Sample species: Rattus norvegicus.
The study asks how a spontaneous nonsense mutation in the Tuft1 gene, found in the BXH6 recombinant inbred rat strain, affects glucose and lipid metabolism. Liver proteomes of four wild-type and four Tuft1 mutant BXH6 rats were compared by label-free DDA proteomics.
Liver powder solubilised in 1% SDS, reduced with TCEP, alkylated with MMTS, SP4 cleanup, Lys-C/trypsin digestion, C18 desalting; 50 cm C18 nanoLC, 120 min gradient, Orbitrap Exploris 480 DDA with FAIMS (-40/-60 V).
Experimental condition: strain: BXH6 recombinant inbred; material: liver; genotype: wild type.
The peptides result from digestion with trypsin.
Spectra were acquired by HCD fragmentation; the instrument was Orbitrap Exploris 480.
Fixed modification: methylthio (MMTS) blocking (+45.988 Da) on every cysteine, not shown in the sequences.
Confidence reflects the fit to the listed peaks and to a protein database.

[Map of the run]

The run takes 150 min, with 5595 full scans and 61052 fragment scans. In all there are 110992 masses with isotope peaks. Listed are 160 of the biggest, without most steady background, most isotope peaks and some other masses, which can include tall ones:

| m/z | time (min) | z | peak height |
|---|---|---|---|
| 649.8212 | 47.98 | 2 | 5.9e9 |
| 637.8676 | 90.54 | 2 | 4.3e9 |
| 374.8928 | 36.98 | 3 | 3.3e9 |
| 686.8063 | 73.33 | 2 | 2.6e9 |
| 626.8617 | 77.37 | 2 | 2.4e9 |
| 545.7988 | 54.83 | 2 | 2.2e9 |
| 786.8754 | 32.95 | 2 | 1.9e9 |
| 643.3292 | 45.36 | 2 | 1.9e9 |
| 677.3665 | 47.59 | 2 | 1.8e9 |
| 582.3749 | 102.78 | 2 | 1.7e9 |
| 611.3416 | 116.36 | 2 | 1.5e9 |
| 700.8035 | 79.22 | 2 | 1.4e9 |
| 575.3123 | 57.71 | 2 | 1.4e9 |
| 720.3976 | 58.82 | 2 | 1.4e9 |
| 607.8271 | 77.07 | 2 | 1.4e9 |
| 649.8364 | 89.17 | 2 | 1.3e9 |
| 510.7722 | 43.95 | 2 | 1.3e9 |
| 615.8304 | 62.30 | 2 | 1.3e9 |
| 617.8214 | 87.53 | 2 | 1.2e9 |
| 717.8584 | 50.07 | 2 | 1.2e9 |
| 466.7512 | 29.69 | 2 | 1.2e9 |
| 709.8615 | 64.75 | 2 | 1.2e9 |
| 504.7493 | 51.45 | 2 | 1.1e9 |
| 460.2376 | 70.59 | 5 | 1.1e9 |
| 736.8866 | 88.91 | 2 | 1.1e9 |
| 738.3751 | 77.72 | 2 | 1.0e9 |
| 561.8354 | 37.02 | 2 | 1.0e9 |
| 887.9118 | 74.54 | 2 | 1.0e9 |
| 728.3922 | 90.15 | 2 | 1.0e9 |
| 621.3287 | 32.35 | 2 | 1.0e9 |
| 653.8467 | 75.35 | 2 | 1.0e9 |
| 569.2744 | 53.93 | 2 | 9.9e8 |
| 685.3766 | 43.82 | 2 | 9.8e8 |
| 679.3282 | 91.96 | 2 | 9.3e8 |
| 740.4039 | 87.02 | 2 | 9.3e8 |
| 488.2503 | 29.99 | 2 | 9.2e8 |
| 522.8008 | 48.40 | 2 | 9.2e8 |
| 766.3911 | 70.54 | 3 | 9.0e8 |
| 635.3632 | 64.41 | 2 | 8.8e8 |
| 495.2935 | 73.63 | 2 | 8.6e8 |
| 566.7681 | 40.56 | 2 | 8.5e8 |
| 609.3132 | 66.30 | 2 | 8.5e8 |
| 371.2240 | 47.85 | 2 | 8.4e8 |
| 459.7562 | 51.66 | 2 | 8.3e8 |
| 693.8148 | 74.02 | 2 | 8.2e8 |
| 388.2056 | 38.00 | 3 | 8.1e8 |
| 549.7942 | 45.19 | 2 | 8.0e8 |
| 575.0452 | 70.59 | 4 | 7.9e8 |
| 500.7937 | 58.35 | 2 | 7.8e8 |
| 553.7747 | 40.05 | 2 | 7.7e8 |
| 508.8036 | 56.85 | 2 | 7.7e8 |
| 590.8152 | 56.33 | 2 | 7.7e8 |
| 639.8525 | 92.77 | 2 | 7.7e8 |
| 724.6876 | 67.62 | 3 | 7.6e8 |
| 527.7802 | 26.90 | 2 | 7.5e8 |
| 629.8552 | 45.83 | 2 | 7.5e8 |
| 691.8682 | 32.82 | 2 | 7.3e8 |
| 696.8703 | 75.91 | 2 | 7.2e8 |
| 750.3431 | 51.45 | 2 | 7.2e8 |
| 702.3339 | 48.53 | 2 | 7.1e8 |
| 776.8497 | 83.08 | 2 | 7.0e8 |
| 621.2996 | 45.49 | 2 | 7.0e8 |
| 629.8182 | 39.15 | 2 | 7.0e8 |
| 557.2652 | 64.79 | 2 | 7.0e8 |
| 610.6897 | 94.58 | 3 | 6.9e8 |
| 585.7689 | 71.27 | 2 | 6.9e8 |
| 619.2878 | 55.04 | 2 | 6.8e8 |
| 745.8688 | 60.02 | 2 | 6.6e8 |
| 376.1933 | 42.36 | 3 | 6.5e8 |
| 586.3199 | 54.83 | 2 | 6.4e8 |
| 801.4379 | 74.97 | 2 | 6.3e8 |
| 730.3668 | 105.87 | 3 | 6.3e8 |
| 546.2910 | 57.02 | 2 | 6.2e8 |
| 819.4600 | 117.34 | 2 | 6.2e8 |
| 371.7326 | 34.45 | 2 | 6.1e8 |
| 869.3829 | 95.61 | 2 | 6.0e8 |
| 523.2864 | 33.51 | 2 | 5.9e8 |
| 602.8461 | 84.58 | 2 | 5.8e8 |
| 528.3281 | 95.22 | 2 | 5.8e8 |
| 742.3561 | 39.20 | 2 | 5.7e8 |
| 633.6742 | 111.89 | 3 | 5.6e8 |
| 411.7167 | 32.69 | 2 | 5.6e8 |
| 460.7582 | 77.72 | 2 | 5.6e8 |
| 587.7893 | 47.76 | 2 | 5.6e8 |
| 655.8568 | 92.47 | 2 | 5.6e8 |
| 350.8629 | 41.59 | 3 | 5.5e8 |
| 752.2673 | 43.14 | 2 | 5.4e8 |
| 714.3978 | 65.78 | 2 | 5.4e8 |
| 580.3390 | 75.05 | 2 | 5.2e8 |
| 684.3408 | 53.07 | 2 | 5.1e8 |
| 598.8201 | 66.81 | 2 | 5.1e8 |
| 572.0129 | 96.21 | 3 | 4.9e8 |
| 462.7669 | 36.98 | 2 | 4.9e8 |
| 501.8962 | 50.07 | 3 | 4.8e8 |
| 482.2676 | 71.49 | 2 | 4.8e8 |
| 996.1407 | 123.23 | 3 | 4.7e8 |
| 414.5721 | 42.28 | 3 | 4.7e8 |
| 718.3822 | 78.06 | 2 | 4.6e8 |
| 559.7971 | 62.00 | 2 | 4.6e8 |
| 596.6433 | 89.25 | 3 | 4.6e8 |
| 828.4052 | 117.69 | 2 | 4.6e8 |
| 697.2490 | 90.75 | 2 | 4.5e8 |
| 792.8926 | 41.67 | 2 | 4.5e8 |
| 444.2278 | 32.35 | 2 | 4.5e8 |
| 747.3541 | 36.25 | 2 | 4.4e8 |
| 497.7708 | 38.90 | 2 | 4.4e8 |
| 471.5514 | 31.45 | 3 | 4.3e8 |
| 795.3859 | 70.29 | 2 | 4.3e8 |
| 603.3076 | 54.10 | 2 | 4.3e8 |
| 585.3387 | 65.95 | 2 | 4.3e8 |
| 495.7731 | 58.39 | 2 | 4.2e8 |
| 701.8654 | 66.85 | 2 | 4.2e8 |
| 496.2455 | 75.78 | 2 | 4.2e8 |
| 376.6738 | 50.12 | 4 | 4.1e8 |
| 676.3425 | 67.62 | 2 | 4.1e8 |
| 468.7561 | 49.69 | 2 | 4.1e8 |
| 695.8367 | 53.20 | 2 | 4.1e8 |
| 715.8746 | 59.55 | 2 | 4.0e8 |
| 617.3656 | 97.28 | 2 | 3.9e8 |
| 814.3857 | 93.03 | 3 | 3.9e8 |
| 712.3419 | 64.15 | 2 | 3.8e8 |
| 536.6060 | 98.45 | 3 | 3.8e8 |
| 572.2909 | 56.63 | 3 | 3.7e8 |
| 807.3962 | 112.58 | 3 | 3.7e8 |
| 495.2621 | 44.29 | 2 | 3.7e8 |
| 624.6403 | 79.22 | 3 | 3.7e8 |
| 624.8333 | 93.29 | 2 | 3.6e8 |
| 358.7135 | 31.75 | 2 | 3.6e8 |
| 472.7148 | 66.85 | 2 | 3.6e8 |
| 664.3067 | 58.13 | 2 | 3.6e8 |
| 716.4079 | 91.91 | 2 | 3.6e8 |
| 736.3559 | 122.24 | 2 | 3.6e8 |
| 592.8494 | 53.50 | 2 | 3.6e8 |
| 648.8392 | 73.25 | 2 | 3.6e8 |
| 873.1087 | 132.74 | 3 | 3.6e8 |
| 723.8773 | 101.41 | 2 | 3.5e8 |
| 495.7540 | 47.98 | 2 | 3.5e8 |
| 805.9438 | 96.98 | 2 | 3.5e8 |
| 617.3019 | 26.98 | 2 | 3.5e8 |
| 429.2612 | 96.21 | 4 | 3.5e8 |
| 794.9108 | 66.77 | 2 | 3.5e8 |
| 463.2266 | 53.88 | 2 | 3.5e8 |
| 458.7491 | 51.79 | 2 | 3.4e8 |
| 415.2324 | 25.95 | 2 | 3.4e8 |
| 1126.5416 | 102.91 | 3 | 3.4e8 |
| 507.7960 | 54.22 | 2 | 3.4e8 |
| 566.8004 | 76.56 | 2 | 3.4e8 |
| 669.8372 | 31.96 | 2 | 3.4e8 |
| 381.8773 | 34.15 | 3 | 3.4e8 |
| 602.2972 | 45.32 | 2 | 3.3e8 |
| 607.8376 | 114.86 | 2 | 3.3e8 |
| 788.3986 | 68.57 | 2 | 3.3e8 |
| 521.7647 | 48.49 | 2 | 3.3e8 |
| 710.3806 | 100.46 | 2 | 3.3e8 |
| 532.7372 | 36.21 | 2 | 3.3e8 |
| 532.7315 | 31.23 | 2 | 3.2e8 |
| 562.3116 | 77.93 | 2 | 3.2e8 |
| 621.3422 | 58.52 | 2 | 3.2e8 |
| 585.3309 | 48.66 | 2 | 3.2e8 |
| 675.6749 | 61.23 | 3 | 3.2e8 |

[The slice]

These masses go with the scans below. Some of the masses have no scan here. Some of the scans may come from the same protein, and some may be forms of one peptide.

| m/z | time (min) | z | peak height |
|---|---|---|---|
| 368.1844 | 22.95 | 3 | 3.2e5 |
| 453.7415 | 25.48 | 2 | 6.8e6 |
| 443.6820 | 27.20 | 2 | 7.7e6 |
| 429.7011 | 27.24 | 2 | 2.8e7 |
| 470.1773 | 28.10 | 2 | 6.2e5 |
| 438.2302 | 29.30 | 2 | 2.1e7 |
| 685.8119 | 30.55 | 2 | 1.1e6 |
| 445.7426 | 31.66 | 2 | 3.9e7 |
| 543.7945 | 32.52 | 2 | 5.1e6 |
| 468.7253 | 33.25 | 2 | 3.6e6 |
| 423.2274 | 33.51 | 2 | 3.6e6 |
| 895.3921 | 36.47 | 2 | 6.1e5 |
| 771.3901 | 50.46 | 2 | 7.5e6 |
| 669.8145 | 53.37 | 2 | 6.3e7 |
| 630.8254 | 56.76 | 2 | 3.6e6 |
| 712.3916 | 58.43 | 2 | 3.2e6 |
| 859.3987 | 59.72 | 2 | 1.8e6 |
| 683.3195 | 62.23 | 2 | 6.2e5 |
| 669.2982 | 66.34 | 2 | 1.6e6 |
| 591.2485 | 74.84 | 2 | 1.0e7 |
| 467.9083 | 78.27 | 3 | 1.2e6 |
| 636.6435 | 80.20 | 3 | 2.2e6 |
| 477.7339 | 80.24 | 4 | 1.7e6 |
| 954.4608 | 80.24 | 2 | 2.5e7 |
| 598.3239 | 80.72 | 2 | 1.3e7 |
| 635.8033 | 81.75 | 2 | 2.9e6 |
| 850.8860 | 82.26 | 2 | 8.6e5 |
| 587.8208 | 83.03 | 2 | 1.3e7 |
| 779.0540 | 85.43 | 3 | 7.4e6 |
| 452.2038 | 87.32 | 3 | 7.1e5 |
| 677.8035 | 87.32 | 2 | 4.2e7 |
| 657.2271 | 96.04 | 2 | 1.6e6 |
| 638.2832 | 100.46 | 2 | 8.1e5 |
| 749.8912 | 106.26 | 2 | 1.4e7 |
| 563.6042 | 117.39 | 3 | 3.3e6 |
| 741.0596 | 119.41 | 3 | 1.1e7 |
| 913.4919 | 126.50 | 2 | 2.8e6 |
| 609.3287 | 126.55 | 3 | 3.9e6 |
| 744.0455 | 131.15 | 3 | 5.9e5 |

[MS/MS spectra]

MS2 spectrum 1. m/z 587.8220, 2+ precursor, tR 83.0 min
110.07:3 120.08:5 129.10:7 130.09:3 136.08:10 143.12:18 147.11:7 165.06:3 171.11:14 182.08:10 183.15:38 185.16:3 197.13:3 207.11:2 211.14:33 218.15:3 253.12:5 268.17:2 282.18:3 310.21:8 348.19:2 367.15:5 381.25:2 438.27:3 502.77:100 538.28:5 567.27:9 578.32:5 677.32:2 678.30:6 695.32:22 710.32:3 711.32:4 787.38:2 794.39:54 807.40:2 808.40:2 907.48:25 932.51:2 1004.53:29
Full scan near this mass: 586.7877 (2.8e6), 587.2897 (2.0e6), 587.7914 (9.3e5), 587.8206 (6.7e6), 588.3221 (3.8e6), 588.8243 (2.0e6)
Peak annotations:
- y9++, 502.77
- y7+, 794.39
- internal PL-CO, 183.15
- internal PL, 211.14
- y9+, 1004.53
- y8+, 907.48
- y6+, 695.32
- a2+, 143.12
- b2+, 171.11
- y5+, 567.27
- internal PLV, 310.21
- y1+, 147.11
- y1-H2O+, 129.10
- y6-NH3+, 678.30
- y10++, 538.28
- y3+, 367.15
- internal PLVQ, 438.27
- y2+, 218.15
- y1-NH3+, 130.09
- internal APL, 282.18
- b3+, 268.17
- b4+, 381.25
Putative IDs: {"VAPLVQSLCAK": "confident"}
From: Acyl-CoA (8-3)-desaturase (Fads1, Q920R3)

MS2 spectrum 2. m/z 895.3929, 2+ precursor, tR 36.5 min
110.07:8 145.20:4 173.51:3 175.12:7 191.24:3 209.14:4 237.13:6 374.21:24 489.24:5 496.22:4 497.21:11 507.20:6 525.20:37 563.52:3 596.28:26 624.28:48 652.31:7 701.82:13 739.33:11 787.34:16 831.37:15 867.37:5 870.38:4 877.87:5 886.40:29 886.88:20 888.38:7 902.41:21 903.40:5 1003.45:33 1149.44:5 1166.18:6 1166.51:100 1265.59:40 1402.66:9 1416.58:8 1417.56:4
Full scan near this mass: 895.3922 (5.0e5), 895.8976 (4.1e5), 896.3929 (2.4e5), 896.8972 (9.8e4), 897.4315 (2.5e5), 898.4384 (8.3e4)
Peak annotations:
- y9+, 1166.51
- b7+, 624.28
- y10+, 1265.59
- b6+, 525.20
- y8+, 1003.45
- precursor-H2O++, 886.40
- a7+, 596.28
- y3+, 374.21
- y7+, 902.41
- precursor-NH3++, 886.88
- b8+, 787.34
- y14++, 831.37
- y11++, 701.82
- a6+, 497.21
- y6+, 739.33
- y11+, 1402.66
- b13+, 1416.58
- H immonium, 110.07
- y1+, 175.12
- y5+, 652.31
- b9+, 888.38
- internal HV, 237.13
- b6-H2O+, 507.20
- y4+, 489.24
- b9-H2O+, 870.38
- internal HV-CO, 209.14
Putative IDs: {"GASGDHVYTYSYDAQR": "confident"}
From: GPI ethanolamine phosphate transferase 1 (Pign, A6JST6)

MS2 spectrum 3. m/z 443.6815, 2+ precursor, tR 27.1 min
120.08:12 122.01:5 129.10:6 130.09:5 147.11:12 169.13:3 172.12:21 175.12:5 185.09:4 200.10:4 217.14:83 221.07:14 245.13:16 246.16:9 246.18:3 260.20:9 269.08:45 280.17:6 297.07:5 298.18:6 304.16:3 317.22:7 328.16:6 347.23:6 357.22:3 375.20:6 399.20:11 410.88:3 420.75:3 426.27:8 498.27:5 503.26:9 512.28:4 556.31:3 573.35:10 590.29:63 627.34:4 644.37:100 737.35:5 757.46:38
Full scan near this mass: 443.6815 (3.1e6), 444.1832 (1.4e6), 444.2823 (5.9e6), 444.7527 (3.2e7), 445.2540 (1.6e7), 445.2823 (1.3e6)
Peak annotations:
- y5+, 590.29
- a2+, 269.08
- F immonium, 120.08
- y4+, 503.26
- y2+, 246.16
- y3+, 375.20
- y6+, 737.35
- b2+, 297.07
- y1+, 175.12
- a1+, 122.01
Putative IDs: {"CFSQEAR": "confident"}
From: Gamma-butyrobetaine dioxygenase (Bbox1, Q9QZU7)

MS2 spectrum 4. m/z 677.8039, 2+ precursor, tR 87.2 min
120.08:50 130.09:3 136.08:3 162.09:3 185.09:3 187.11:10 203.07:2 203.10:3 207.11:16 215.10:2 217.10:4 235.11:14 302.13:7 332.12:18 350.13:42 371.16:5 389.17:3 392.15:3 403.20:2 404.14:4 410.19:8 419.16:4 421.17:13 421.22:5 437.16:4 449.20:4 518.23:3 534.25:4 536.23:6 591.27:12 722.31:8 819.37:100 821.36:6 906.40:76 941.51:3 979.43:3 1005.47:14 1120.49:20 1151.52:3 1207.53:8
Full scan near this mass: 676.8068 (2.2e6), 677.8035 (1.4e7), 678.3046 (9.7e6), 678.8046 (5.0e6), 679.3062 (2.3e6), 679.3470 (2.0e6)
Peak annotations:
- y7+, 819.37
- y8+, 906.40
- F immonium, 120.08
- b3+, 350.13
- y10+, 1120.49
- b3-H2O+, 332.12
- a2+, 207.11
- y9+, 1005.47
- b2+, 235.11
- y3+, 421.17
- y5+, 591.27
- internal VS, 187.11
- y6+, 722.31
- y11+, 1207.53
- y7++, 410.19
- internal SDV, 302.13
- b5+, 536.23
- y3-NH3+, 404.14
- b2-H2O+, 217.10
- b4+, 449.20
- y4+, 534.25
- b5-H2O+, 518.23
- internal SDVS, 389.17
- internal SP, 185.09
- internal DV, 215.10
- internal SD, 203.07
Putative IDs: {"FSDVSPMGLPCR": "confident"}
From: Cytochrome P450 2B3 (Cyp2b3, P13107)

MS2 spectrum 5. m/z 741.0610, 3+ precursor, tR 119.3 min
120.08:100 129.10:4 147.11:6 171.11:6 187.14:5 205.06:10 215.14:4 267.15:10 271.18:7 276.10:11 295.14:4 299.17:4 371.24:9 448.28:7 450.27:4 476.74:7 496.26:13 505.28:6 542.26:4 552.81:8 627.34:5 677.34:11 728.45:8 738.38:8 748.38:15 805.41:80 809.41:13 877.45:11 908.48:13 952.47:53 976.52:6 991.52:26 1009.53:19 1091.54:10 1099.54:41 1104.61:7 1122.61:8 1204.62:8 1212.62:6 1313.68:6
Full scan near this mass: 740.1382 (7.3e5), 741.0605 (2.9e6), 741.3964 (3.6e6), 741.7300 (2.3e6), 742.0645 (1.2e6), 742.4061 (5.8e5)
Peak annotations:
- F immonium, 120.08
- y8+, 805.41
- y9+, 952.47
- y10+, 1099.54
- b11-H2O+, 991.52
- b11+, 1009.53
- y7+, 748.38
- b10+, 908.48
- b9+, 809.41
- y6+, 677.34
- internal FF-CO, 267.15
- b8+, 738.38
- b12+, 1122.61
- y4+, 448.28
- b12-H2O+, 1104.61
- y9++, 476.74
- a4+, 271.18
- y11+, 1212.62
- y1+, 147.11
- y12+, 1313.68
- internal GL, 171.11
- internal TI-CO, 187.14
- internal FF, 295.14
- b4+, 299.17
- internal TI, 215.14
- y1-H2O+, 129.10
- b6+, 542.26
Putative IDs: {"GAGLENPVAVTIFFGANDSTLK": "confident"}
From: Isoamyl acetate-hydrolyzing esterase 1 homolog (Iah1, Q711G3)

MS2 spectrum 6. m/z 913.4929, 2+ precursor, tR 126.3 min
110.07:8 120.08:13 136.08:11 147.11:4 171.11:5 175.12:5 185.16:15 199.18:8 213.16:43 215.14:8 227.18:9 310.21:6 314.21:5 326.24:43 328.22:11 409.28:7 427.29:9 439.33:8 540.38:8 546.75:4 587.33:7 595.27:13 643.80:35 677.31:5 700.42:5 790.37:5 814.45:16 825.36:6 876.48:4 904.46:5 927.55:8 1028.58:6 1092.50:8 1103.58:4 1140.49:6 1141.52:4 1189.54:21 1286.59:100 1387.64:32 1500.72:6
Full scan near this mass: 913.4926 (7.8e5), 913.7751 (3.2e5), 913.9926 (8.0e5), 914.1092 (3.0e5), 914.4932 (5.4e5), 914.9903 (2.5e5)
Peak annotations:
- y11+, 1286.59
- b3+, 326.24
- b2+, 213.16
- y11++, 643.80
- y12+, 1387.64
- y10+, 1189.54
- a2+, 185.16
- y10++, 595.27
- internal LIT, 328.22
- internal IL, 227.18
- b5+, 540.38
- internal IL-CO, 199.18
- b4+, 439.33
- internal IT, 215.14
- y13+, 1500.72
- internal LIT-H2O, 310.21
- y9++, 546.75
- y1+, 147.11
Putative IDs: {"VILITPPPLCEAAWEK": "fairly confident"}
From: Isoamyl acetate-hydrolyzing esterase 1 homolog (Iah1, Q711G3)

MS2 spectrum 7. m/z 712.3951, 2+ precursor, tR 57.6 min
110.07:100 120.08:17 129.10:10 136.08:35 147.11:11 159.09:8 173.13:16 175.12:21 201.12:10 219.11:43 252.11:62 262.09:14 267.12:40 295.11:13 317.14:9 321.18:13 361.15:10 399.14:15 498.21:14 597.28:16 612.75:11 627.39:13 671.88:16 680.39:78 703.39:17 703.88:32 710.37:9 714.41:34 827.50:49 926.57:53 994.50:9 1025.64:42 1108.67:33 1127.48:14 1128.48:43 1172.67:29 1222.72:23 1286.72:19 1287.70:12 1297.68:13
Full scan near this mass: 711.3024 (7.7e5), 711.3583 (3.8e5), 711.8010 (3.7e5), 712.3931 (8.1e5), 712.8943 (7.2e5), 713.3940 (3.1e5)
Peak annotations:
- H immonium, 110.07
- precursor-CH4SO++, 680.39
- b2+, 252.11
- y8+, 926.57
- y7+, 827.50
- y9+, 1025.64
- y6+, 714.41
- y10-CH4SO+, 1108.67
- precursor-NH3++, 703.88
- y10+, 1172.67
- y1+, 175.12
- y11+, 1286.72
- precursor-H2O++, 703.39
- b5+, 597.28
- internal IS-CO, 173.13
- b3+, 399.14
- internal NM(+15.99), 262.09
- b4+, 498.21
- y5+, 627.39
- internal IS, 201.12
- internal NM(+15.99)V, 361.15
- b6+, 710.37
Putative IDs: {"HNM(+15.99)VVISPILER": "confident"}
From: Beta-ureidopropionase (Upb1, Q03248)

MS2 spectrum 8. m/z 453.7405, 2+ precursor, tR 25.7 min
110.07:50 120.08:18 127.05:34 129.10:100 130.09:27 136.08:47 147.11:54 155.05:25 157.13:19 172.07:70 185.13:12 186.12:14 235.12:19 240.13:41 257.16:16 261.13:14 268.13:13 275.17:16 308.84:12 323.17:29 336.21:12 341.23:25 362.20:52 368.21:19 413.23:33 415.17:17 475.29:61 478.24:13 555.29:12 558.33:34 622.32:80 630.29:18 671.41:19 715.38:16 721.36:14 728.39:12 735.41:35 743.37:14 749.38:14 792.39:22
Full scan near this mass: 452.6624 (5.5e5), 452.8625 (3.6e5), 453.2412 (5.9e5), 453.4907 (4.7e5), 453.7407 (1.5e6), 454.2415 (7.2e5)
Peak annotations:
- y1-H2O+, 129.10
- y5+, 622.32
- b2+, 172.07
- y4+, 475.29
- y1+, 147.11
- y3+, 362.20
- y6+, 735.41
- y1-NH3+, 130.09
- b2-NH3+, 155.05
- y6-CH4SO+, 671.41
- y6++, 368.21
- b4-NH3+, 415.17
- a3+, 257.16
- y2+, 275.17
- internal IM(+15.99), 261.13
- b3-NH3+, 268.13
- y6-CH4SO++, 336.21
Putative IDs: {"GNIM(+15.99)LSQK": "confident"}
From: Peroxisomal multifunctional enzyme type 2 (Hsd17b4, P97852)

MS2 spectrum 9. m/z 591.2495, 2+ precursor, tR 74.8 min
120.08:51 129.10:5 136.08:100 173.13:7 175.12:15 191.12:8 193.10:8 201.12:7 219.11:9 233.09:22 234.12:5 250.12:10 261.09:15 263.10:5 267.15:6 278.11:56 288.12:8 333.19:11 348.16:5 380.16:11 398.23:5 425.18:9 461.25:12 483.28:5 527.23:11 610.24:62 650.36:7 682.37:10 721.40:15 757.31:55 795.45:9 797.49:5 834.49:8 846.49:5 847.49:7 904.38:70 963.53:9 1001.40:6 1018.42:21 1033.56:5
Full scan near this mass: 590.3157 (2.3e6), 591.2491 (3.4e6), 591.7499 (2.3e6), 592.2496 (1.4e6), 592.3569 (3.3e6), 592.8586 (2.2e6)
Peak annotations:
- Y immonium, 136.08
- y7+, 904.38
- y5+, 610.24
- b2+, 278.11
- y6+, 757.31
- F immonium, 120.08
- y8+, 1018.42
- b2-NH3+, 261.09
- y1+, 175.12
- y4+, 461.25
- y3+, 333.19
- a2+, 250.12
- b3+, 425.18
- y8-NH3+, 1001.40
Putative IDs: {"YNFFCQGTR": "confident"}
From: Very long chain fatty acid elongase 5 (Elovl5, Q920L7)
Likely also present: FAELAQIYAR, charge 2, m/z 591.33; its peaks: b2+ 219.11, b3+ 348.16, y5+ 650.36, y6+ 721.40, y7+ 834.49

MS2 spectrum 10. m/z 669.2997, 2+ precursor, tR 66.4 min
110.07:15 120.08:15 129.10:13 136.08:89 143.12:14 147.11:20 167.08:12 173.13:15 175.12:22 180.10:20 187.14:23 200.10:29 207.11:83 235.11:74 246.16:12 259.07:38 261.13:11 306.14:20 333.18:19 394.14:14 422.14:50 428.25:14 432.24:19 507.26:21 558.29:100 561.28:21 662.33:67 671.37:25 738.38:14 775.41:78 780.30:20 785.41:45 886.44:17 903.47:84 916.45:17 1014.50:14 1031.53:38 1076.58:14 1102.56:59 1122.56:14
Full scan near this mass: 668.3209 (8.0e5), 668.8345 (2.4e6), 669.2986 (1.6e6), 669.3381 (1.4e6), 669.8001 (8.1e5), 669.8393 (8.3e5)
Peak annotations:
- y5+, 558.29
- Y immonium, 136.08
- b3+, 422.14
- y7+, 785.41
- b2+, 259.07
- y6+, 671.37
- b6+, 780.30
- y1+, 147.11
- y3+, 333.18
- y8+, 916.45
- a3+, 394.14
- y1-H2O+, 129.10
Putative IDs: {"(-17.03)-QM(+15.99)YMNLPQGEK": "confident"}
From: Glutamine synthetase (Glul, P09606)

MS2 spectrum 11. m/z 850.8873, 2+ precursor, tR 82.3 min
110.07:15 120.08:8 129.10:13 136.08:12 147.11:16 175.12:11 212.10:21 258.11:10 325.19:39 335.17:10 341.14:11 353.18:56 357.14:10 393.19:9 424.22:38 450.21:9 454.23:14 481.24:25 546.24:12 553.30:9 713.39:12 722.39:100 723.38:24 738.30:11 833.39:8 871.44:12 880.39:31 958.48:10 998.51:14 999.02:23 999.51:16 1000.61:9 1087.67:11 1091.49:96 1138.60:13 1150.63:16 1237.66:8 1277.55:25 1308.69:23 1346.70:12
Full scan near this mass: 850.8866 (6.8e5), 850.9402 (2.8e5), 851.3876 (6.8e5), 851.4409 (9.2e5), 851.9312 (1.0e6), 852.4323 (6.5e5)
Peak annotations:
- y10+, 1091.49
- b4+, 353.18
- a4+, 325.19
- b5+, 424.22
- y8+, 880.39
- y12+, 1277.55
- b6+, 481.24
- a3+, 212.10
- y1+, 147.11
- y1-H2O+, 129.10
- y10++, 546.24
- internal EPN, 341.14
- internal AGE, 258.11
- b4-H2O+, 335.17
Putative IDs: {"(-17.03)-QAGLAGEPNPDCTVTAK": "fairly confident"}
From: Adenosine 5'-monophosphoramidase HINT3 (Hint3, Q8K3P7)

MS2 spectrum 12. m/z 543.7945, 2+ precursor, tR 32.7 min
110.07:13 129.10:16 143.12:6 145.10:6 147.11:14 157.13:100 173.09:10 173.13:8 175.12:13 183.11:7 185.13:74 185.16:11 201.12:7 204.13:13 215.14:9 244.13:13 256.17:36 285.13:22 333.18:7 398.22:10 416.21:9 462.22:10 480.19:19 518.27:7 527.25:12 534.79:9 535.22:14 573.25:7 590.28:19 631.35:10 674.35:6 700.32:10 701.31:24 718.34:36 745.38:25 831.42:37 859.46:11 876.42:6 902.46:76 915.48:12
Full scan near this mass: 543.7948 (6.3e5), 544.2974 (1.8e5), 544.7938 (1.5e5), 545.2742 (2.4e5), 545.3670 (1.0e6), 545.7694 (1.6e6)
Peak annotations:
- a2+, 157.13
- y8+, 902.46
- b2+, 185.13
- y7+, 831.42
- y6+, 718.34
- b3+, 256.17
- y6-NH3+, 701.31
- y5+, 590.28
- y1-H2O+, 129.10
- y1+, 147.11
- y2+, 204.13
- y6-H2O+, 700.32
- y4+, 462.22
- y7++, 416.21
- precursor-H2O++, 534.79
- y3+, 333.18
- y5-NH3+, 573.25
Putative IDs: {"ALALQQEEGK": "confident"}
From: Mitochondrial chaperone BCS1 (Bcs1l, A6JVV4)

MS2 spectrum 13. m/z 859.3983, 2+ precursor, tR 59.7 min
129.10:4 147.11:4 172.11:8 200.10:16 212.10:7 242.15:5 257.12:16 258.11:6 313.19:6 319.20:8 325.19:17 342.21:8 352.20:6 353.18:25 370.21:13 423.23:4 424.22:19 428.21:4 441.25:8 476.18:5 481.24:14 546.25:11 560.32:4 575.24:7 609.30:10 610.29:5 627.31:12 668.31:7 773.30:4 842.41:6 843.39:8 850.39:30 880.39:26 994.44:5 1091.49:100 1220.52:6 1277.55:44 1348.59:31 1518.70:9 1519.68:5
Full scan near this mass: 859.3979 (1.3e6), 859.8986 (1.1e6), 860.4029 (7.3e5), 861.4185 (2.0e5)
Against scan 11, the neutral mass is about 17.02 Da heavier. Shared peaks include that scan's y1+, y8+, y10+, y10++ and y12+. Shifted by that mass: scan 11's b4+ to 370.21, b5+ to 441.25.
Peak annotations:
- y10+, 1091.49
- y12+, 1277.55
- y13+, 1348.59
- precursor-H2O++, 850.39
- y8+, 880.39
- b4-NH3+, 353.18
- b5-NH3+, 424.22
- b2+, 200.10
- b3+, 257.12
- b6-NH3+, 481.24
- b4+, 370.21
- b7+, 627.31
- y10++, 546.25
- b7-H2O+, 609.30
- y15+, 1518.70
- a4+, 342.21
- y3+, 319.20
- b5+, 441.25
- a2+, 172.11
- internal PN, 212.10
- y6+, 668.31
- y11+, 1220.52
- internal AGE, 258.11
- internal AGLA, 313.19
- b4-H2O+, 352.20
- internal AGL, 242.15
- b7-NH3+, 610.29
- y9+, 994.44
- y1+, 147.11
- b5-H2O+, 423.23
- y1-H2O+, 129.10
Putative IDs: {"QAGLAGEPNPDCTVTAK": "confident"}
From: Adenosine 5'-monophosphoramidase HINT3 (Hint3, Q8K3P7)

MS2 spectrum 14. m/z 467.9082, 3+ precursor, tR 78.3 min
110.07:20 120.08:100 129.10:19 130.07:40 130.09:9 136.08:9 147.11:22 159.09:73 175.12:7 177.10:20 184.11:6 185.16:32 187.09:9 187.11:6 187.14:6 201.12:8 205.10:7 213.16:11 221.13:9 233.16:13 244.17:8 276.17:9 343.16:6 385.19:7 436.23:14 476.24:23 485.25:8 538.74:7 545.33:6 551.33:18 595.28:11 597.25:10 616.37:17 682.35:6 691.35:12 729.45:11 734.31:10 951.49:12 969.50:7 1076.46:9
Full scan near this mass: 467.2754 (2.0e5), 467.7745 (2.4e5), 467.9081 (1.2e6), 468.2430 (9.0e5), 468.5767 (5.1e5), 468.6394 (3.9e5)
Peak annotations:
- F immonium, 120.08
- a2+, 185.16
- y1+, 147.11
- H immonium, 110.07
- y1-H2O+, 129.10
- b2+, 213.16
- y10++, 595.28
- y6+, 734.31
- y5+, 597.25
- y2-H2O+, 276.17
- y9+, 1076.46
- y1-NH3+, 130.09
- y9++, 538.74
- internal IDN, 343.16
Putative IDs: {"IVIDNIHGCPFK": "fairly confident"}
From: FAST kinase domain-containing protein 2, mitochondrial (Fastkd2, Q5M7V7)

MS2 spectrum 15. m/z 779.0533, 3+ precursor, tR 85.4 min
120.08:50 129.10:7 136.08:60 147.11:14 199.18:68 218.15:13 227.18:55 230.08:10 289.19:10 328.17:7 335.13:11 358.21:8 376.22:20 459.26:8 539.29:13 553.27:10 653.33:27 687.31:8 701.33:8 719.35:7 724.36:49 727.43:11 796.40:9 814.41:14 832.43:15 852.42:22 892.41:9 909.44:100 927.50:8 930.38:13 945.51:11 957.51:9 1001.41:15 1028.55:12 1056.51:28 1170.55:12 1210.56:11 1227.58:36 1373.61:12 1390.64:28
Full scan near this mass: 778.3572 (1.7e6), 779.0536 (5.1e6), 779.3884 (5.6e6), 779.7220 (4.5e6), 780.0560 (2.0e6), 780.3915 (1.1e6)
Peak annotations:
- y9+, 909.44
- a2+, 199.18
- Y immonium, 136.08
- b2+, 227.18
- F immonium, 120.08
- y7+, 724.36
- y12+, 1227.58
- y13+, 1390.64
- y10+, 1056.51
- y6+, 653.33
- y8+, 852.42
- y4+, 376.22
- b9+, 832.43
- b9-H2O+, 814.41
- y1+, 147.11
- y2+, 218.15
- y5+, 539.29
- y11+, 1170.55
- y13-NH3+, 1373.61
- y12-NH3+, 1210.56
- internal YGN, 335.13
- b10+, 945.51
- y3+, 289.19
- y9-NH3+, 892.41
- y13-NH3++, 687.31
- b4+, 459.26
- b3+, 358.21
- b10-H2O+, 927.50
- y1-H2O+, 129.10
Putative IDs: {"IIMTASASGIYGNFGQANYSAAK": "confident"}
From: Peroxisomal multifunctional enzyme type 2 (Hsd17b4, P97852)

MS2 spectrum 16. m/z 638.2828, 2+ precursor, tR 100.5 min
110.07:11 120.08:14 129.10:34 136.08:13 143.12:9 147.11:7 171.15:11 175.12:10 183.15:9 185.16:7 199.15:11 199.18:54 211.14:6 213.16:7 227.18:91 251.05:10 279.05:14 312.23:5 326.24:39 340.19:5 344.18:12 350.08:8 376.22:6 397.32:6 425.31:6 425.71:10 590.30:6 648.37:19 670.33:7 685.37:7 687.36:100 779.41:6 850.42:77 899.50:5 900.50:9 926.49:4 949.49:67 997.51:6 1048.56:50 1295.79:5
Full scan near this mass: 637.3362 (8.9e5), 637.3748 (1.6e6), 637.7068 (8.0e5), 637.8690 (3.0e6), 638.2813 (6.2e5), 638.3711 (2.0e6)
Peak annotations:
- y1-H2O+, 129.10
- y6+, 648.37
- b2+, 279.05
- F immonium, 120.08
- a2+, 251.05
- b3+, 350.08
- y1+, 147.11
- y7+, 779.41
- y9+, 997.51
- y8+, 926.49
Putative IDs: {"CEAFMPFSIGK": "fairly confident"}
From: Cytochrome P450 2B3 (Cyp2b3, P13107)
Likely also present: LLVVYPWTQR, charge 2, m/z 637.87; its peaks: y1+ 175.12, b2+ 227.18, b3+ 326.24, b4+ 425.31, y4+ 590.30, y5+ 687.36, y6+ 850.42, y7+ 949.49, y8+ 1048.56

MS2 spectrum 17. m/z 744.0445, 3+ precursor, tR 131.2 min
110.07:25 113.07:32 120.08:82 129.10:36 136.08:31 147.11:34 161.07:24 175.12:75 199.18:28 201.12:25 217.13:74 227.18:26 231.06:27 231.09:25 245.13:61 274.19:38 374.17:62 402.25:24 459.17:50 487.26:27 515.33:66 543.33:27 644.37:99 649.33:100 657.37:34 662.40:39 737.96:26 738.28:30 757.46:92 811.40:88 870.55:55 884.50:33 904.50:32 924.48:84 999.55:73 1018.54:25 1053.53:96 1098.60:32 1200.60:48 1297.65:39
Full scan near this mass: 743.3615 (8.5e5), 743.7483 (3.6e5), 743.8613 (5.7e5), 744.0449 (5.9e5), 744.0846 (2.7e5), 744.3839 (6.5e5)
Peak annotations:
- y5+, 644.37
- y6+, 757.46
- y1+, 175.12
- y4+, 515.33
- y7+, 870.55
- b4+, 459.17
- y2+, 274.19
- b2+, 231.06
Putative IDs: {"DDLDVTELSNEELLEQLVR": "fairly confident"}
From: Lamina-associated polypeptide 2, isoform beta (Tmpo, Q62733)
Likely also present: LLLEVSYEAIVDGGINPASLR, charge 3, m/z 743.75; its peaks: b2+ 227.18, y5+ 543.33, y6+ 657.37, y9+ 884.50, y11+ 1098.60

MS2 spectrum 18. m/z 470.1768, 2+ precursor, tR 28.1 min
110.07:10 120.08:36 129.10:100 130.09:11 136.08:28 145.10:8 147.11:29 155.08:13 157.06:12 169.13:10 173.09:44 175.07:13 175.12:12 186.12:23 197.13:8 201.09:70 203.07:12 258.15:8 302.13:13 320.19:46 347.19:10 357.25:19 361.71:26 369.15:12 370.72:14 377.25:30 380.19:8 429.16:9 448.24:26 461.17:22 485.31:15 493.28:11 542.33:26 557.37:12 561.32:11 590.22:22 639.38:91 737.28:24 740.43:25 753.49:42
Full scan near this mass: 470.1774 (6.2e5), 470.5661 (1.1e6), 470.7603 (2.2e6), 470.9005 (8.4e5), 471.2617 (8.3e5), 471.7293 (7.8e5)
Peak annotations:
- F immonium, 120.08
- y5+, 737.28
- y4+, 590.22
- y3+, 461.17
- a2+, 175.07
- y1+, 175.12
- b2+, 203.07
- y5++, 369.15
- H immonium, 110.07
Putative IDs: {"SDFECHR": "confident"}
From: Protein disulfide isomerase Creld1 (Creld1, Q4V7F2)

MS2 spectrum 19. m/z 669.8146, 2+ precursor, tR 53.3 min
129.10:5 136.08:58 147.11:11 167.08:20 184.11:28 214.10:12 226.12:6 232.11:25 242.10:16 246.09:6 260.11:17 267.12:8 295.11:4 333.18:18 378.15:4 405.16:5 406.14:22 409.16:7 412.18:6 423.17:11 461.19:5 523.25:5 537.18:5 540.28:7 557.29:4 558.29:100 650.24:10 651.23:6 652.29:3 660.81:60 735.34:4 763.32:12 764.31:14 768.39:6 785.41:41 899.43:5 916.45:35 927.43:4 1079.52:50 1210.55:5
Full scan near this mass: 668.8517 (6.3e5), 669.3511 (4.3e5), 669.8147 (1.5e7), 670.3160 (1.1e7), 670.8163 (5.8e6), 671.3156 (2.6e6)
Against scan 10, this peptide measures about 1.03 Da heavier. The peaks in common include scan 10's y1+, y3+, y5+, y7+ and y8+. Shifted by that mass: scan 10's b2+ to 260.11, b3+ to 423.17.
Peak annotations:
- y5+, 558.29
- precursor-H2O++, 660.81
- Y immonium, 136.08
- y9+, 1079.52
- y7+, 785.41
- y8+, 916.45
- a2+, 232.11
- b3-NH3+, 406.14
- y3+, 333.18
- b2+, 260.11
- b2-H2O+, 242.10
- b6-NH3+, 764.31
- b6-H2O+, 763.32
- y1+, 147.11
- b3+, 423.17
- b5-H2O+, 650.24
- internal MY-CO, 267.12
- internal YMN, 409.16
- y5-H2O+, 540.28
- y7-NH3+, 768.39
- internal MN, 246.09
- internal PQGE, 412.18
- internal PQ, 226.12
- b5-NH3+, 651.23
- y1-H2O+, 129.10
- b3-H2O+, 405.16
- b4-NH3+, 537.18
- y8-NH3+, 899.43
- internal MY, 295.11
Putative IDs: {"QMYMNLPQGEK": "confident"}
From: Glutamine synthetase (Glul, P09606)

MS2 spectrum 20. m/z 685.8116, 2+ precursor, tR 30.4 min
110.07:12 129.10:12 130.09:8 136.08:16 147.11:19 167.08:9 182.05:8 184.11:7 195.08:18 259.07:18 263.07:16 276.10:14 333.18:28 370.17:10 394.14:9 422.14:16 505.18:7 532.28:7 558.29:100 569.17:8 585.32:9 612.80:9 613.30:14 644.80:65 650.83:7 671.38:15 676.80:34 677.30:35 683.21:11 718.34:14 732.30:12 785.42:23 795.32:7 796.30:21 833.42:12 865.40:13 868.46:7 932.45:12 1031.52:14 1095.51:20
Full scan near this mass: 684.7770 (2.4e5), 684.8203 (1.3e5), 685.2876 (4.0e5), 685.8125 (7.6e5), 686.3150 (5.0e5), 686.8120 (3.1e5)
Compared with scan 19, the neutral mass is about 31.99 Da heavier. The peaks in common include that scan's y1+, y3+, y5+ and y7+.
Peak annotations:
- y5+, 558.29
- precursor-H2O++ M+1, 677.30
- precursor-H2O++, 676.80
- y3+, 333.18
- y7+, 785.42
- b6-NH3+, 796.30
- y9+, 1095.51
- y1+, 147.11
- b2-NH3+, 259.07
- Y immonium, 136.08
- b3-NH3+, 422.14
- y6+, 671.38
- y9-CH4SO+, 1031.52
- b2+, 276.10
- y1-H2O+, 129.10
- y8+, 932.45
- b5-NH3+, 683.21
- y1-NH3+, 130.09
- b4-NH3+, 569.17
- y8-CH4SO+, 868.46
- b6-H2O+, 795.32
Putative IDs: {"QM(+15.99)YM(+15.99)NLPQGEK": "confident"}
From: Glutamine synthetase (Glul, P09606)

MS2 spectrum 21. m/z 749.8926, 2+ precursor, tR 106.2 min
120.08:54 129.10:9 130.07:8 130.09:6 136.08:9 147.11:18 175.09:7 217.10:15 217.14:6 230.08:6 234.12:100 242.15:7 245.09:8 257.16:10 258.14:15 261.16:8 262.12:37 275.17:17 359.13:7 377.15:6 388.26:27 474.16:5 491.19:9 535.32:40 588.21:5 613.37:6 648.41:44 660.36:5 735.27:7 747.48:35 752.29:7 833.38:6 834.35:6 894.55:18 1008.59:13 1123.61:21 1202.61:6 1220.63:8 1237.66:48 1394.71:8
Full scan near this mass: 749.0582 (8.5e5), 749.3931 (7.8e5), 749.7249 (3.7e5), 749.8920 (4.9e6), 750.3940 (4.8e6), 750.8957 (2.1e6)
Peak annotations:
- a2+, 234.12
- F immonium, 120.08
- y10+, 1237.66
- y5+, 648.41
- y4+, 535.32
- b2+, 262.12
- y6+, 747.48
- y3+, 388.26
- y9+, 1123.61
- y1+, 147.11
- y7+, 894.55
- y2+, 275.17
- y2-NH3+, 258.14
- y8+, 1008.59
- y2-H2O+, 257.16
- y1-H2O+, 129.10
- b4+, 491.19
- y10-NH3+, 1220.63
- internal LF, 261.16
- b2-NH3+, 245.09
- b6-NH3+, 735.27
- internal LQ, 242.15
- b6+, 752.29
- b3-NH3+, 359.13
- b7-NH3+, 834.35
- y1-NH3+, 130.09
- internal ND, 230.08
- internal FND, 377.15
- b4-NH3+, 474.16
Putative IDs: {"NFNDNFVLFLQK": "confident"}
From: Cytochrome P450 1A2 (Cyp1a2, P04799)

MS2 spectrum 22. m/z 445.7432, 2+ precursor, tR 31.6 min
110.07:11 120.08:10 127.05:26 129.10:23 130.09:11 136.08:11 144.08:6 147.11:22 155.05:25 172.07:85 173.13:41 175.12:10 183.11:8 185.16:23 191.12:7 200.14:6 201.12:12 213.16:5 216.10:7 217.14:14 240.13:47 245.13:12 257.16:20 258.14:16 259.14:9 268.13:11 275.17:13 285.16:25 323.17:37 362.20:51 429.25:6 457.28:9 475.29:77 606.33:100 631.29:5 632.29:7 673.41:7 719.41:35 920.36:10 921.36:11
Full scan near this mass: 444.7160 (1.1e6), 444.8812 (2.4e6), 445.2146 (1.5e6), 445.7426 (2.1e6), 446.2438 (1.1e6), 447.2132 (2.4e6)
Relative to scan 8, this peptide measures about 15.99 Da lighter. Recurring here: that scan's b2+, y1+, y2+, y3+ and y4+. Moved by the same mass: that scan's y5+ to 606.33, y6+ to 719.41.
Peak annotations:
- y5+, 606.33
- b2+, 172.07
- y4+, 475.29
- y3+, 362.20
- internal LS-CO, 173.13
- y6+, 719.41
- b3+, 285.16
- b2-NH3+, 155.05
- y1-H2O+, 129.10
- y1+, 147.11
- a3+, 257.16
- y2-NH3+, 258.14
- internal IM-CO, 217.14
- y2+, 275.17
- internal LS, 201.12
- internal IM, 245.13
- b3-NH3+, 268.13
- y1-NH3+, 130.09
- y4-H2O+, 457.28
- internal LS-H2O, 183.11
- internal SQ, 216.10
- a2+, 144.08
Putative IDs: {"GNIMLSQK": "confident"}
From: Peroxisomal multifunctional enzyme type 2 (Hsd17b4, P97852)

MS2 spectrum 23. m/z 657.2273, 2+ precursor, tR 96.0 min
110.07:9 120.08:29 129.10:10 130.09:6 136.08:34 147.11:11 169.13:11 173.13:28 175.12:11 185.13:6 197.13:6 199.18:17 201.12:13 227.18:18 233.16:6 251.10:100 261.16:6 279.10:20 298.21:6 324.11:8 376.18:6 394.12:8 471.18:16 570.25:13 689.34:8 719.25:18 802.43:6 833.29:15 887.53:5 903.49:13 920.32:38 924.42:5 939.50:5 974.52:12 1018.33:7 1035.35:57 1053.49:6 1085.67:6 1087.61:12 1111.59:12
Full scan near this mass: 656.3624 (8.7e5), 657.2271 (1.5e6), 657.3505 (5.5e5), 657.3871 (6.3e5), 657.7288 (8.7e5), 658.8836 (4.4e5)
Peak annotations:
- a2+, 251.10
- y8+, 1035.35
- y7+, 920.32
- Y immonium, 136.08
- F immonium, 120.08
- b2+, 279.10
- y5+, 719.25
- y3+, 471.18
- y6+, 833.29
- y4+, 570.25
- y1+, 175.12
- b3+, 394.12
- y2+, 324.11
- y8-NH3+, 1018.33
Putative IDs: {"DYDSNCVFCR": "confident"}
From: Adenosine 5'-monophosphoramidase HINT3 (Hint3, Q8K3P7)

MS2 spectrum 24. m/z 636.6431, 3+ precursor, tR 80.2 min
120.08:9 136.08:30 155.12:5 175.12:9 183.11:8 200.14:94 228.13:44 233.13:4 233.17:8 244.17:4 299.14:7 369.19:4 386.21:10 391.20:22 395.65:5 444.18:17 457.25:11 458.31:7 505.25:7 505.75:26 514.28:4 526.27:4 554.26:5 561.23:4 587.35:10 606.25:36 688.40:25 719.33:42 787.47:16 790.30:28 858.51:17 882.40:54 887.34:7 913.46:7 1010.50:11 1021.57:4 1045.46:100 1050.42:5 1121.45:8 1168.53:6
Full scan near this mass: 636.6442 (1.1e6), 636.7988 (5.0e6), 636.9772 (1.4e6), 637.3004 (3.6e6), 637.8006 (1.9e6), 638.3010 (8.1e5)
Peak annotations:
- Y immonium, 136.08
- b7+, 790.30
- y6+, 688.40
- y8+, 858.51
- b8++, 444.18
- y7+, 787.47
- y5+, 587.35
- y1+, 175.12
- b10+, 1121.45
- y4+, 458.31
- b8+, 887.34
- b9+, 1050.42
- b7++, 395.65
- b10++, 561.23
- y9+, 1021.57
- b5+, 526.27
Putative IDs: {"RPSANCDPYAVTEAIVR": "confident"}
From: Glutamine synthetase (Glul, P09606)
Likely also present: NIYYLCAPNR, charge 2, m/z 636.80; its peaks: b2+ 228.13, y3+ 386.21, b3+ 391.20, y4+ 457.25, b4+ 554.26, y5+ 606.25, y6+ 719.33, y7+ 882.40, y8+ 1045.46

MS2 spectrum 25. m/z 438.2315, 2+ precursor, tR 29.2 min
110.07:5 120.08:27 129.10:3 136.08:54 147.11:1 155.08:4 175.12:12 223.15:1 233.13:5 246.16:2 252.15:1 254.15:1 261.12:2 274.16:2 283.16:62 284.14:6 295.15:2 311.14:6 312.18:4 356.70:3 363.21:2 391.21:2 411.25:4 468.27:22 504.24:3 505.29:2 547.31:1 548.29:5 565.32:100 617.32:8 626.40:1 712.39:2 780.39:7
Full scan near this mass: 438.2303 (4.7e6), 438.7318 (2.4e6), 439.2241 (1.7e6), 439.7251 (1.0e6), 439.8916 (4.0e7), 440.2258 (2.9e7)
Peak annotations:
- y5+, 565.32
- y5++, 283.16
- Y immonium, 136.08
- F immonium, 120.08
- y4+, 468.27
- y1+, 175.12
- b2+, 311.14
- y5-NH3+, 548.29
- H immonium, 110.07
- y2+, 312.18
- y3+, 411.25
- internal PG, 155.08
- y6++, 356.70
- y6+, 712.39
- internal PGVH, 391.21
- y2-NH3+, 295.15
- internal PGV, 254.15
Putative IDs: {"YFPGVHR": "confident"}
From: Cytochrome P450 2B3 (Cyp2b3, P13107)

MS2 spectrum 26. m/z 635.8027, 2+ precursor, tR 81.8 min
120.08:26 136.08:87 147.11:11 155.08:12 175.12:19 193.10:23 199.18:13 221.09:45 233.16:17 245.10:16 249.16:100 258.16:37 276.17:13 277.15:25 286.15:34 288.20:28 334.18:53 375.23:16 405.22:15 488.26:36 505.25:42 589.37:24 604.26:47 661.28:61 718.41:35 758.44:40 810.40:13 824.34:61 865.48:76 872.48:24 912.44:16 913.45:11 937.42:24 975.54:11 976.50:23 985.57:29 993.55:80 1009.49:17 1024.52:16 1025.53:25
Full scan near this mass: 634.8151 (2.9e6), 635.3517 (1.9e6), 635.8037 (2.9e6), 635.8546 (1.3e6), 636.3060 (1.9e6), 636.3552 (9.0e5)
Peak annotations:
- Y immonium, 136.08
- y7+, 661.28
- y8+, 824.34
- b3+, 334.18
- y6+, 604.26
- b2+, 221.09
- y9+, 937.42
- a2+, 193.10
- y1+, 147.11
Putative IDs: {"GYLLYGPPGCGK": "confident"}
From: Mitochondrial chaperone BCS1 (Bcs1l, A6JVV4)
Likely also present: YIQFETLVTR, charge 2, m/z 635.35; its peaks: y1+ 175.12, y2+ 276.17, b2+ 277.15, y3+ 375.23, b3+ 405.22, y6+ 718.41, y7+ 865.48

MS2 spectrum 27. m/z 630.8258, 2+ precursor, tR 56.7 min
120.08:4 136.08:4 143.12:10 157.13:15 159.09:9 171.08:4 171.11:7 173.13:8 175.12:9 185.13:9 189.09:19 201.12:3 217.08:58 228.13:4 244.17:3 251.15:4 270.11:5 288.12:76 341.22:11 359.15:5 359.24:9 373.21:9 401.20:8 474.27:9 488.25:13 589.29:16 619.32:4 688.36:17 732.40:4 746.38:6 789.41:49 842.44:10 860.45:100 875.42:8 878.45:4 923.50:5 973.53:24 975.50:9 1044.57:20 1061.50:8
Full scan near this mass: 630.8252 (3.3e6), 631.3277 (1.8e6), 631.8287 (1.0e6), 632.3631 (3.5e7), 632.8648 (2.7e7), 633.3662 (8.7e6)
Peak annotations:
- y8+, 860.45
- b3+, 288.12
- b2+, 217.08
- y7+, 789.41
- y9+, 973.53
- y10+, 1044.57
- a2+, 189.09
- y6+, 688.36
- y5+, 589.29
- internal AI-CO, 157.13
- y8-H2O+, 842.44
- y3+, 359.24
- y4+, 474.27
- y1+, 175.12
- a4+, 373.21
- internal AI, 185.13
- b4+, 401.20
- internal TV-CO, 173.13
- b3-H2O+, 270.11
- internal TV, 201.12
Putative IDs: {"SEAIATVDDAIR": "confident"}
From: Epidermal growth factor receptor kinase substrate 8-like protein 2 (Eps8l2_predicted, A6HXU8)

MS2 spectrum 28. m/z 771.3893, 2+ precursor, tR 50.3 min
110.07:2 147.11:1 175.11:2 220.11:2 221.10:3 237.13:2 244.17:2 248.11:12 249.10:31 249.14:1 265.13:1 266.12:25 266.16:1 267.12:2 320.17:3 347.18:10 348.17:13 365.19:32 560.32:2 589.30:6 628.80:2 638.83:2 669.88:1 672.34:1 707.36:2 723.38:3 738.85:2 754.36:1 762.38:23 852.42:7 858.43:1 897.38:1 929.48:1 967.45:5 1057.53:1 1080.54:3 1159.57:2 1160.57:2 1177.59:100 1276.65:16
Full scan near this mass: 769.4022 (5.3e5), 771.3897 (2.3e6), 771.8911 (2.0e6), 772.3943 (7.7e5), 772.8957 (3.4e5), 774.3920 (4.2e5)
Peak annotations:
- y10+, 1177.59
- b3+, 365.19
- b2-NH3+, 249.10
- b2+, 266.12
- precursor-H2O++, 762.38
- y11+, 1276.65
- b3-NH3+, 348.17
- b2-H2O+, 248.11
- b3-H2O+, 347.18
- y7+, 852.42
- y10++, 589.30
- y8+, 967.45
- y6+, 723.38
- y9+, 1080.54
- internal HV, 237.13
- y10-H2O+ M+1, 1160.57
- y11++, 638.83
- y5+, 560.32
- y12++, 707.36
- y10-H2O+, 1159.57
- b6-H2O+, 672.34
Putative IDs: {"QHVPLDEYSANLR": "confident"}
From: Isoamyl acetate-hydrolyzing esterase 1 homolog (Iah1, Q711G3)

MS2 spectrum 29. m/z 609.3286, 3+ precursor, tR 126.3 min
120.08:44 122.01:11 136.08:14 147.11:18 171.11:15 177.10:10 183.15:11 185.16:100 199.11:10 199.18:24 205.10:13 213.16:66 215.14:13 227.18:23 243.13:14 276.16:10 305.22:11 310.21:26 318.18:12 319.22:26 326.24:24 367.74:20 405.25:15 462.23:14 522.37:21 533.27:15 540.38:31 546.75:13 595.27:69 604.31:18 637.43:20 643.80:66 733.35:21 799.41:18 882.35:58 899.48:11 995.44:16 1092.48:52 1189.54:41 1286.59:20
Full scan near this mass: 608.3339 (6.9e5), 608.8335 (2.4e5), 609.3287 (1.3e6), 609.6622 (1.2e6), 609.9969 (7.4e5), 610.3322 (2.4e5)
Same neutral mass as scan 6, in a different charge state and at about the same time. Recurring here: that scan's b3+, b5+, y1+, y9++, y10+, y10++, y11+ and y11++.
Peak annotations:
- a2+, 185.16
- y10++, 595.27
- b2+, 213.16
- y11++, 643.80
- y7+, 882.35
- y9+, 1092.48
- y10+, 1189.54
- b5+, 540.38
- b3+, 326.24
- internal IL-CO, 199.18
- internal IL, 227.18
- b5-H2O+, 522.37
- y6+, 733.35
- y11+, 1286.59
- b6+, 637.43
- y5+, 604.31
- y1+, 147.11
- y8+, 995.44
- internal PPPL, 405.25
- internal TP-CO, 171.11
- y4+, 533.27
- y3+, 462.23
- internal IT, 215.14
- y9++, 546.75
- y2+, 276.16
- internal TP, 199.11
Putative IDs: {"VILITPPPLCEAAWEK": "confident"}
From: Isoamyl acetate-hydrolyzing esterase 1 homolog (Iah1, Q711G3)

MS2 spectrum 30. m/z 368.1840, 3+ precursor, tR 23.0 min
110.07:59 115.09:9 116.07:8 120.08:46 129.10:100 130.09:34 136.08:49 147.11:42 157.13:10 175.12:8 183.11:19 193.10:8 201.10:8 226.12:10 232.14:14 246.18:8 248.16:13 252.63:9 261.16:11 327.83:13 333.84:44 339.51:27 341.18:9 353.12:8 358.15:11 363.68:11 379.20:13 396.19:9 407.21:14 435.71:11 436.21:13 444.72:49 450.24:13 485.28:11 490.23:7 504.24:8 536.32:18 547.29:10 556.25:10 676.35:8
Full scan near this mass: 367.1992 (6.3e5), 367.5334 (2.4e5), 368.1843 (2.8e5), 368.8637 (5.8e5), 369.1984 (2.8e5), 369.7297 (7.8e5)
Peak annotations:
- y1-H2O+, 129.10
- H immonium, 110.07
- Y immonium, 136.08
- y1+, 147.11
- y1-NH3+, 130.09
- y3+, 379.20
- y2+, 248.16
- y4+, 450.24
- b3+, 358.15
- y5+, 547.29
- b5+, 556.25
- y2-NH3++, 116.07
- a2+, 193.10
Putative IDs: {"GYHPTPAMTK": "confident"}
From: Epidermal growth factor receptor kinase substrate 8-like protein 2 (Eps8l2_predicted, A6HXU8)

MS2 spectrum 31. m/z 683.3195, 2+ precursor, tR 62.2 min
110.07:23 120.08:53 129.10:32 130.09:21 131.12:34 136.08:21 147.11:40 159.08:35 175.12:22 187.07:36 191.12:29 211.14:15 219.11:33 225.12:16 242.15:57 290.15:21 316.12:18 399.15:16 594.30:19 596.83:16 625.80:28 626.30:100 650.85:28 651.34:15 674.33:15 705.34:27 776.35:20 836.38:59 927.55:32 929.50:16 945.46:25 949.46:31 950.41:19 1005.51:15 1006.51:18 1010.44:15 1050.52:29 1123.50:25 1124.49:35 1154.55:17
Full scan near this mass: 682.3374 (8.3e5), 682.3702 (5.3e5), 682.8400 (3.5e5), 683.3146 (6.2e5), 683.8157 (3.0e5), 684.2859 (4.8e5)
Peak annotations:
- y7+, 836.38
- y1+, 147.11
- b2+, 187.07
- a2+, 159.08
- y1-H2O+, 129.10
- y8+, 949.46
- y9+, 1050.52
- y11++, 625.80
- y6+, 705.34
- y1-NH3+, 130.09
- b3+, 316.12
- b4-H2O+, 399.15
Putative IDs: {"DAETLMDENSLK": "confident"}
From: Nostrin (Nostrin, Q5I0D6)

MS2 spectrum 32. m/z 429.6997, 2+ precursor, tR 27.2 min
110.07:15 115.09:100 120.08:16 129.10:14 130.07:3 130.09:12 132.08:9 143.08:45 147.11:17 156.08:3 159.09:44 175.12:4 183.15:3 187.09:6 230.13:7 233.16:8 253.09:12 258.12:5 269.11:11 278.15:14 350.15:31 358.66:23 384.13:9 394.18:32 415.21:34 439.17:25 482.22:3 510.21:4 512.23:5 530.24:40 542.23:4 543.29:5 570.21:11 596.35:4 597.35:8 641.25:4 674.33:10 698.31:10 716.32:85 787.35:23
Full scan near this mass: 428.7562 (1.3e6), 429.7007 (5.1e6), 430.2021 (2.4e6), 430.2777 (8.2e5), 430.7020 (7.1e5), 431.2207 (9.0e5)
Peak annotations:
- a2+, 115.09
- y5+, 716.32
- b2+, 143.08
- W immonium, 159.09
- y4+, 530.24
- y3+, 415.21
- y6++, 394.18
- y5-NH3++, 350.15
- internal WDH, 439.17
- y6+, 787.35
- y5++, 358.66
- y1+, 147.11
- H immonium, 110.07
- y1-H2O+, 129.10
- y2+, 278.15
- internal DH, 253.09
- y1-NH3+, 130.09
- internal WDHM, 570.21
- internal HM, 269.11
- y5-H2O+, 698.31
- internal DHM, 384.13
- internal AW-CO, 230.13
- y4-H2O+, 512.23
- internal AW, 258.12
- internal AWDH, 510.21
Putative IDs: {"AAWDHMK": "confident"}
From: Peroxisomal multifunctional enzyme type 2 (Hsd17b4, P97852)

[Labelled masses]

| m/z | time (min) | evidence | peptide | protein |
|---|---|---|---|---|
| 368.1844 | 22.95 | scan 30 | GYHPTPAMTK | Epidermal growth factor receptor kinase substrate 8-like protein 2 (A6HXU8) |
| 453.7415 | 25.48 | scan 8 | GNIM(+15.99)LSQK | Hsd17b4 |
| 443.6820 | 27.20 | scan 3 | CFSQEAR | Bbox1 |
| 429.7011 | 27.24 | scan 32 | AAWDHMK | Hsd17b4 |
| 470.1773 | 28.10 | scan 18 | SDFECHR | Creld1 |
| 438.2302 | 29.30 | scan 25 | YFPGVHR | Cyp2b3 |
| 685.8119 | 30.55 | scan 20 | QM(+15.99)YM(+15.99)NLPQGEK | Glul |
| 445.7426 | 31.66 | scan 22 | GNIMLSQK | Hsd17b4 |
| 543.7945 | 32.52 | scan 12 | ALALQQEEGK | Bcs1l |
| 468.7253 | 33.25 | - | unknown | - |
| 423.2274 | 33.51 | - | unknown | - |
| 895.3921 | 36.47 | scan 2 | GASGDHVYTYSYDAQR | Pign |
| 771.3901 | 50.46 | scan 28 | QHVPLDEYSANLR | Iah1 |
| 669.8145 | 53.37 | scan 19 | QMYMNLPQGEK | Glul |
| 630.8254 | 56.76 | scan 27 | SEAIATVDDAIR | Epidermal growth factor receptor kinase substrate 8-like protein 2 (A6HXU8) |
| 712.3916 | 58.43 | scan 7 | HNM(+15.99)VVISPILER | Upb1 |
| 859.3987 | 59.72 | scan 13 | QAGLAGEPNPDCTVTAK | Hint3 |
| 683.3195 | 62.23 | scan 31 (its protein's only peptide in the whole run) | DAETLMDENSLK | Nostrin (rests on one peptide) |
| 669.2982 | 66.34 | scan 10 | (-17.03)-QM(+15.99)YMNLPQGEK | Glul |
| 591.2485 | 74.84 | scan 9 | YNFFCQGTR | Elovl5 |
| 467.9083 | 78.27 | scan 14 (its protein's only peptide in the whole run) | IVIDNIHGCPFK | Fastkd2 (rests on one peptide) |
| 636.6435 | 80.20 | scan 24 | RPSANCDPYAVTEAIVR | Glul |
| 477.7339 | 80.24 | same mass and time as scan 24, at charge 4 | RPSANCDPYAVTEAIVR | Glul |
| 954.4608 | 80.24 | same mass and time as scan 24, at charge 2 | RPSANCDPYAVTEAIVR | Glul |
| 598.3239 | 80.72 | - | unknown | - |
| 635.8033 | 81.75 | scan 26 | GYLLYGPPGCGK | Bcs1l |
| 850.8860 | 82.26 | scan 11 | (-17.03)-QAGLAGEPNPDCTVTAK | Hint3 |
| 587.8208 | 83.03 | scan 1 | VAPLVQSLCAK | Fads1 |
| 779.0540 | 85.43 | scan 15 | IIMTASASGIYGNFGQANYSAAK | Hsd17b4 |
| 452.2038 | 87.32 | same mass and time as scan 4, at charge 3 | FSDVSPMGLPCR | Cyp2b3 |
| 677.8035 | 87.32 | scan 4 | FSDVSPMGLPCR | Cyp2b3 |
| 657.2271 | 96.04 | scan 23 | DYDSNCVFCR | Hint3 |
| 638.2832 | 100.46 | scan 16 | CEAFMPFSIGK | Cyp2b3 |
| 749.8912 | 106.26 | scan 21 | NFNDNFVLFLQK | Cyp1a2 |
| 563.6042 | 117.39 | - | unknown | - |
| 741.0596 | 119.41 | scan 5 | GAGLENPVAVTIFFGANDSTLK | Iah1 |
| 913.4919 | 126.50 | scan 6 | VILITPPPLCEAAWEK | Iah1 |
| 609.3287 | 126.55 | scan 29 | VILITPPPLCEAAWEK | Iah1 |
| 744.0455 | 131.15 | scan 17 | DDLDVTELSNEELLEQLVR | Tmpo |

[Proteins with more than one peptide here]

- Scans 4, 16 and 25: 3 peptides of Cytochrome P450 2B3 (Cyp2b3, P13107). These scans cover residues 226-232, 359-370 and 423-433 of its 491 residues.
- Scans 5, 6, 28 and 29: 3 peptides of Isoamyl acetate-hydrolyzing esterase 1 homolog (Iah1, Q711G3). These scans cover residues 73-94, 100-112 and 128-143 of its 249 residues.
- Scans 8, 15, 22 and 32: 3 peptides of Peroxisomal multifunctional enzyme type 2 (Hsd17b4, P97852). These scans cover residues 133-139, 146-168 and 717-724 of its 735 residues.
- Scans 10, 19, 20 and 24: 2 peptides of Glutamine synthetase (Glul, P09606). These scans cover residues 15-25 and 341-357 of its 373 residues.
- Scans 11, 13 and 23: 2 peptides of Adenosine 5'-monophosphoramidase HINT3 (Hint3, Q8K3P7). These scans cover residues 5-21 and 36-45 of its 175 residues.
- Scans 12 and 26: 2 peptides of Mitochondrial chaperone BCS1 (Bcs1l, A6JVV4). These scans cover residues 156-165 and 225-236 of its 418 residues.
- Scans 27 and 30: 2 peptides of Epidermal growth factor receptor kinase substrate 8-like protein 2 (Eps8l2_predicted, A6HXU8). These scans cover residues 65-76 and 503-512 of its 743 residues.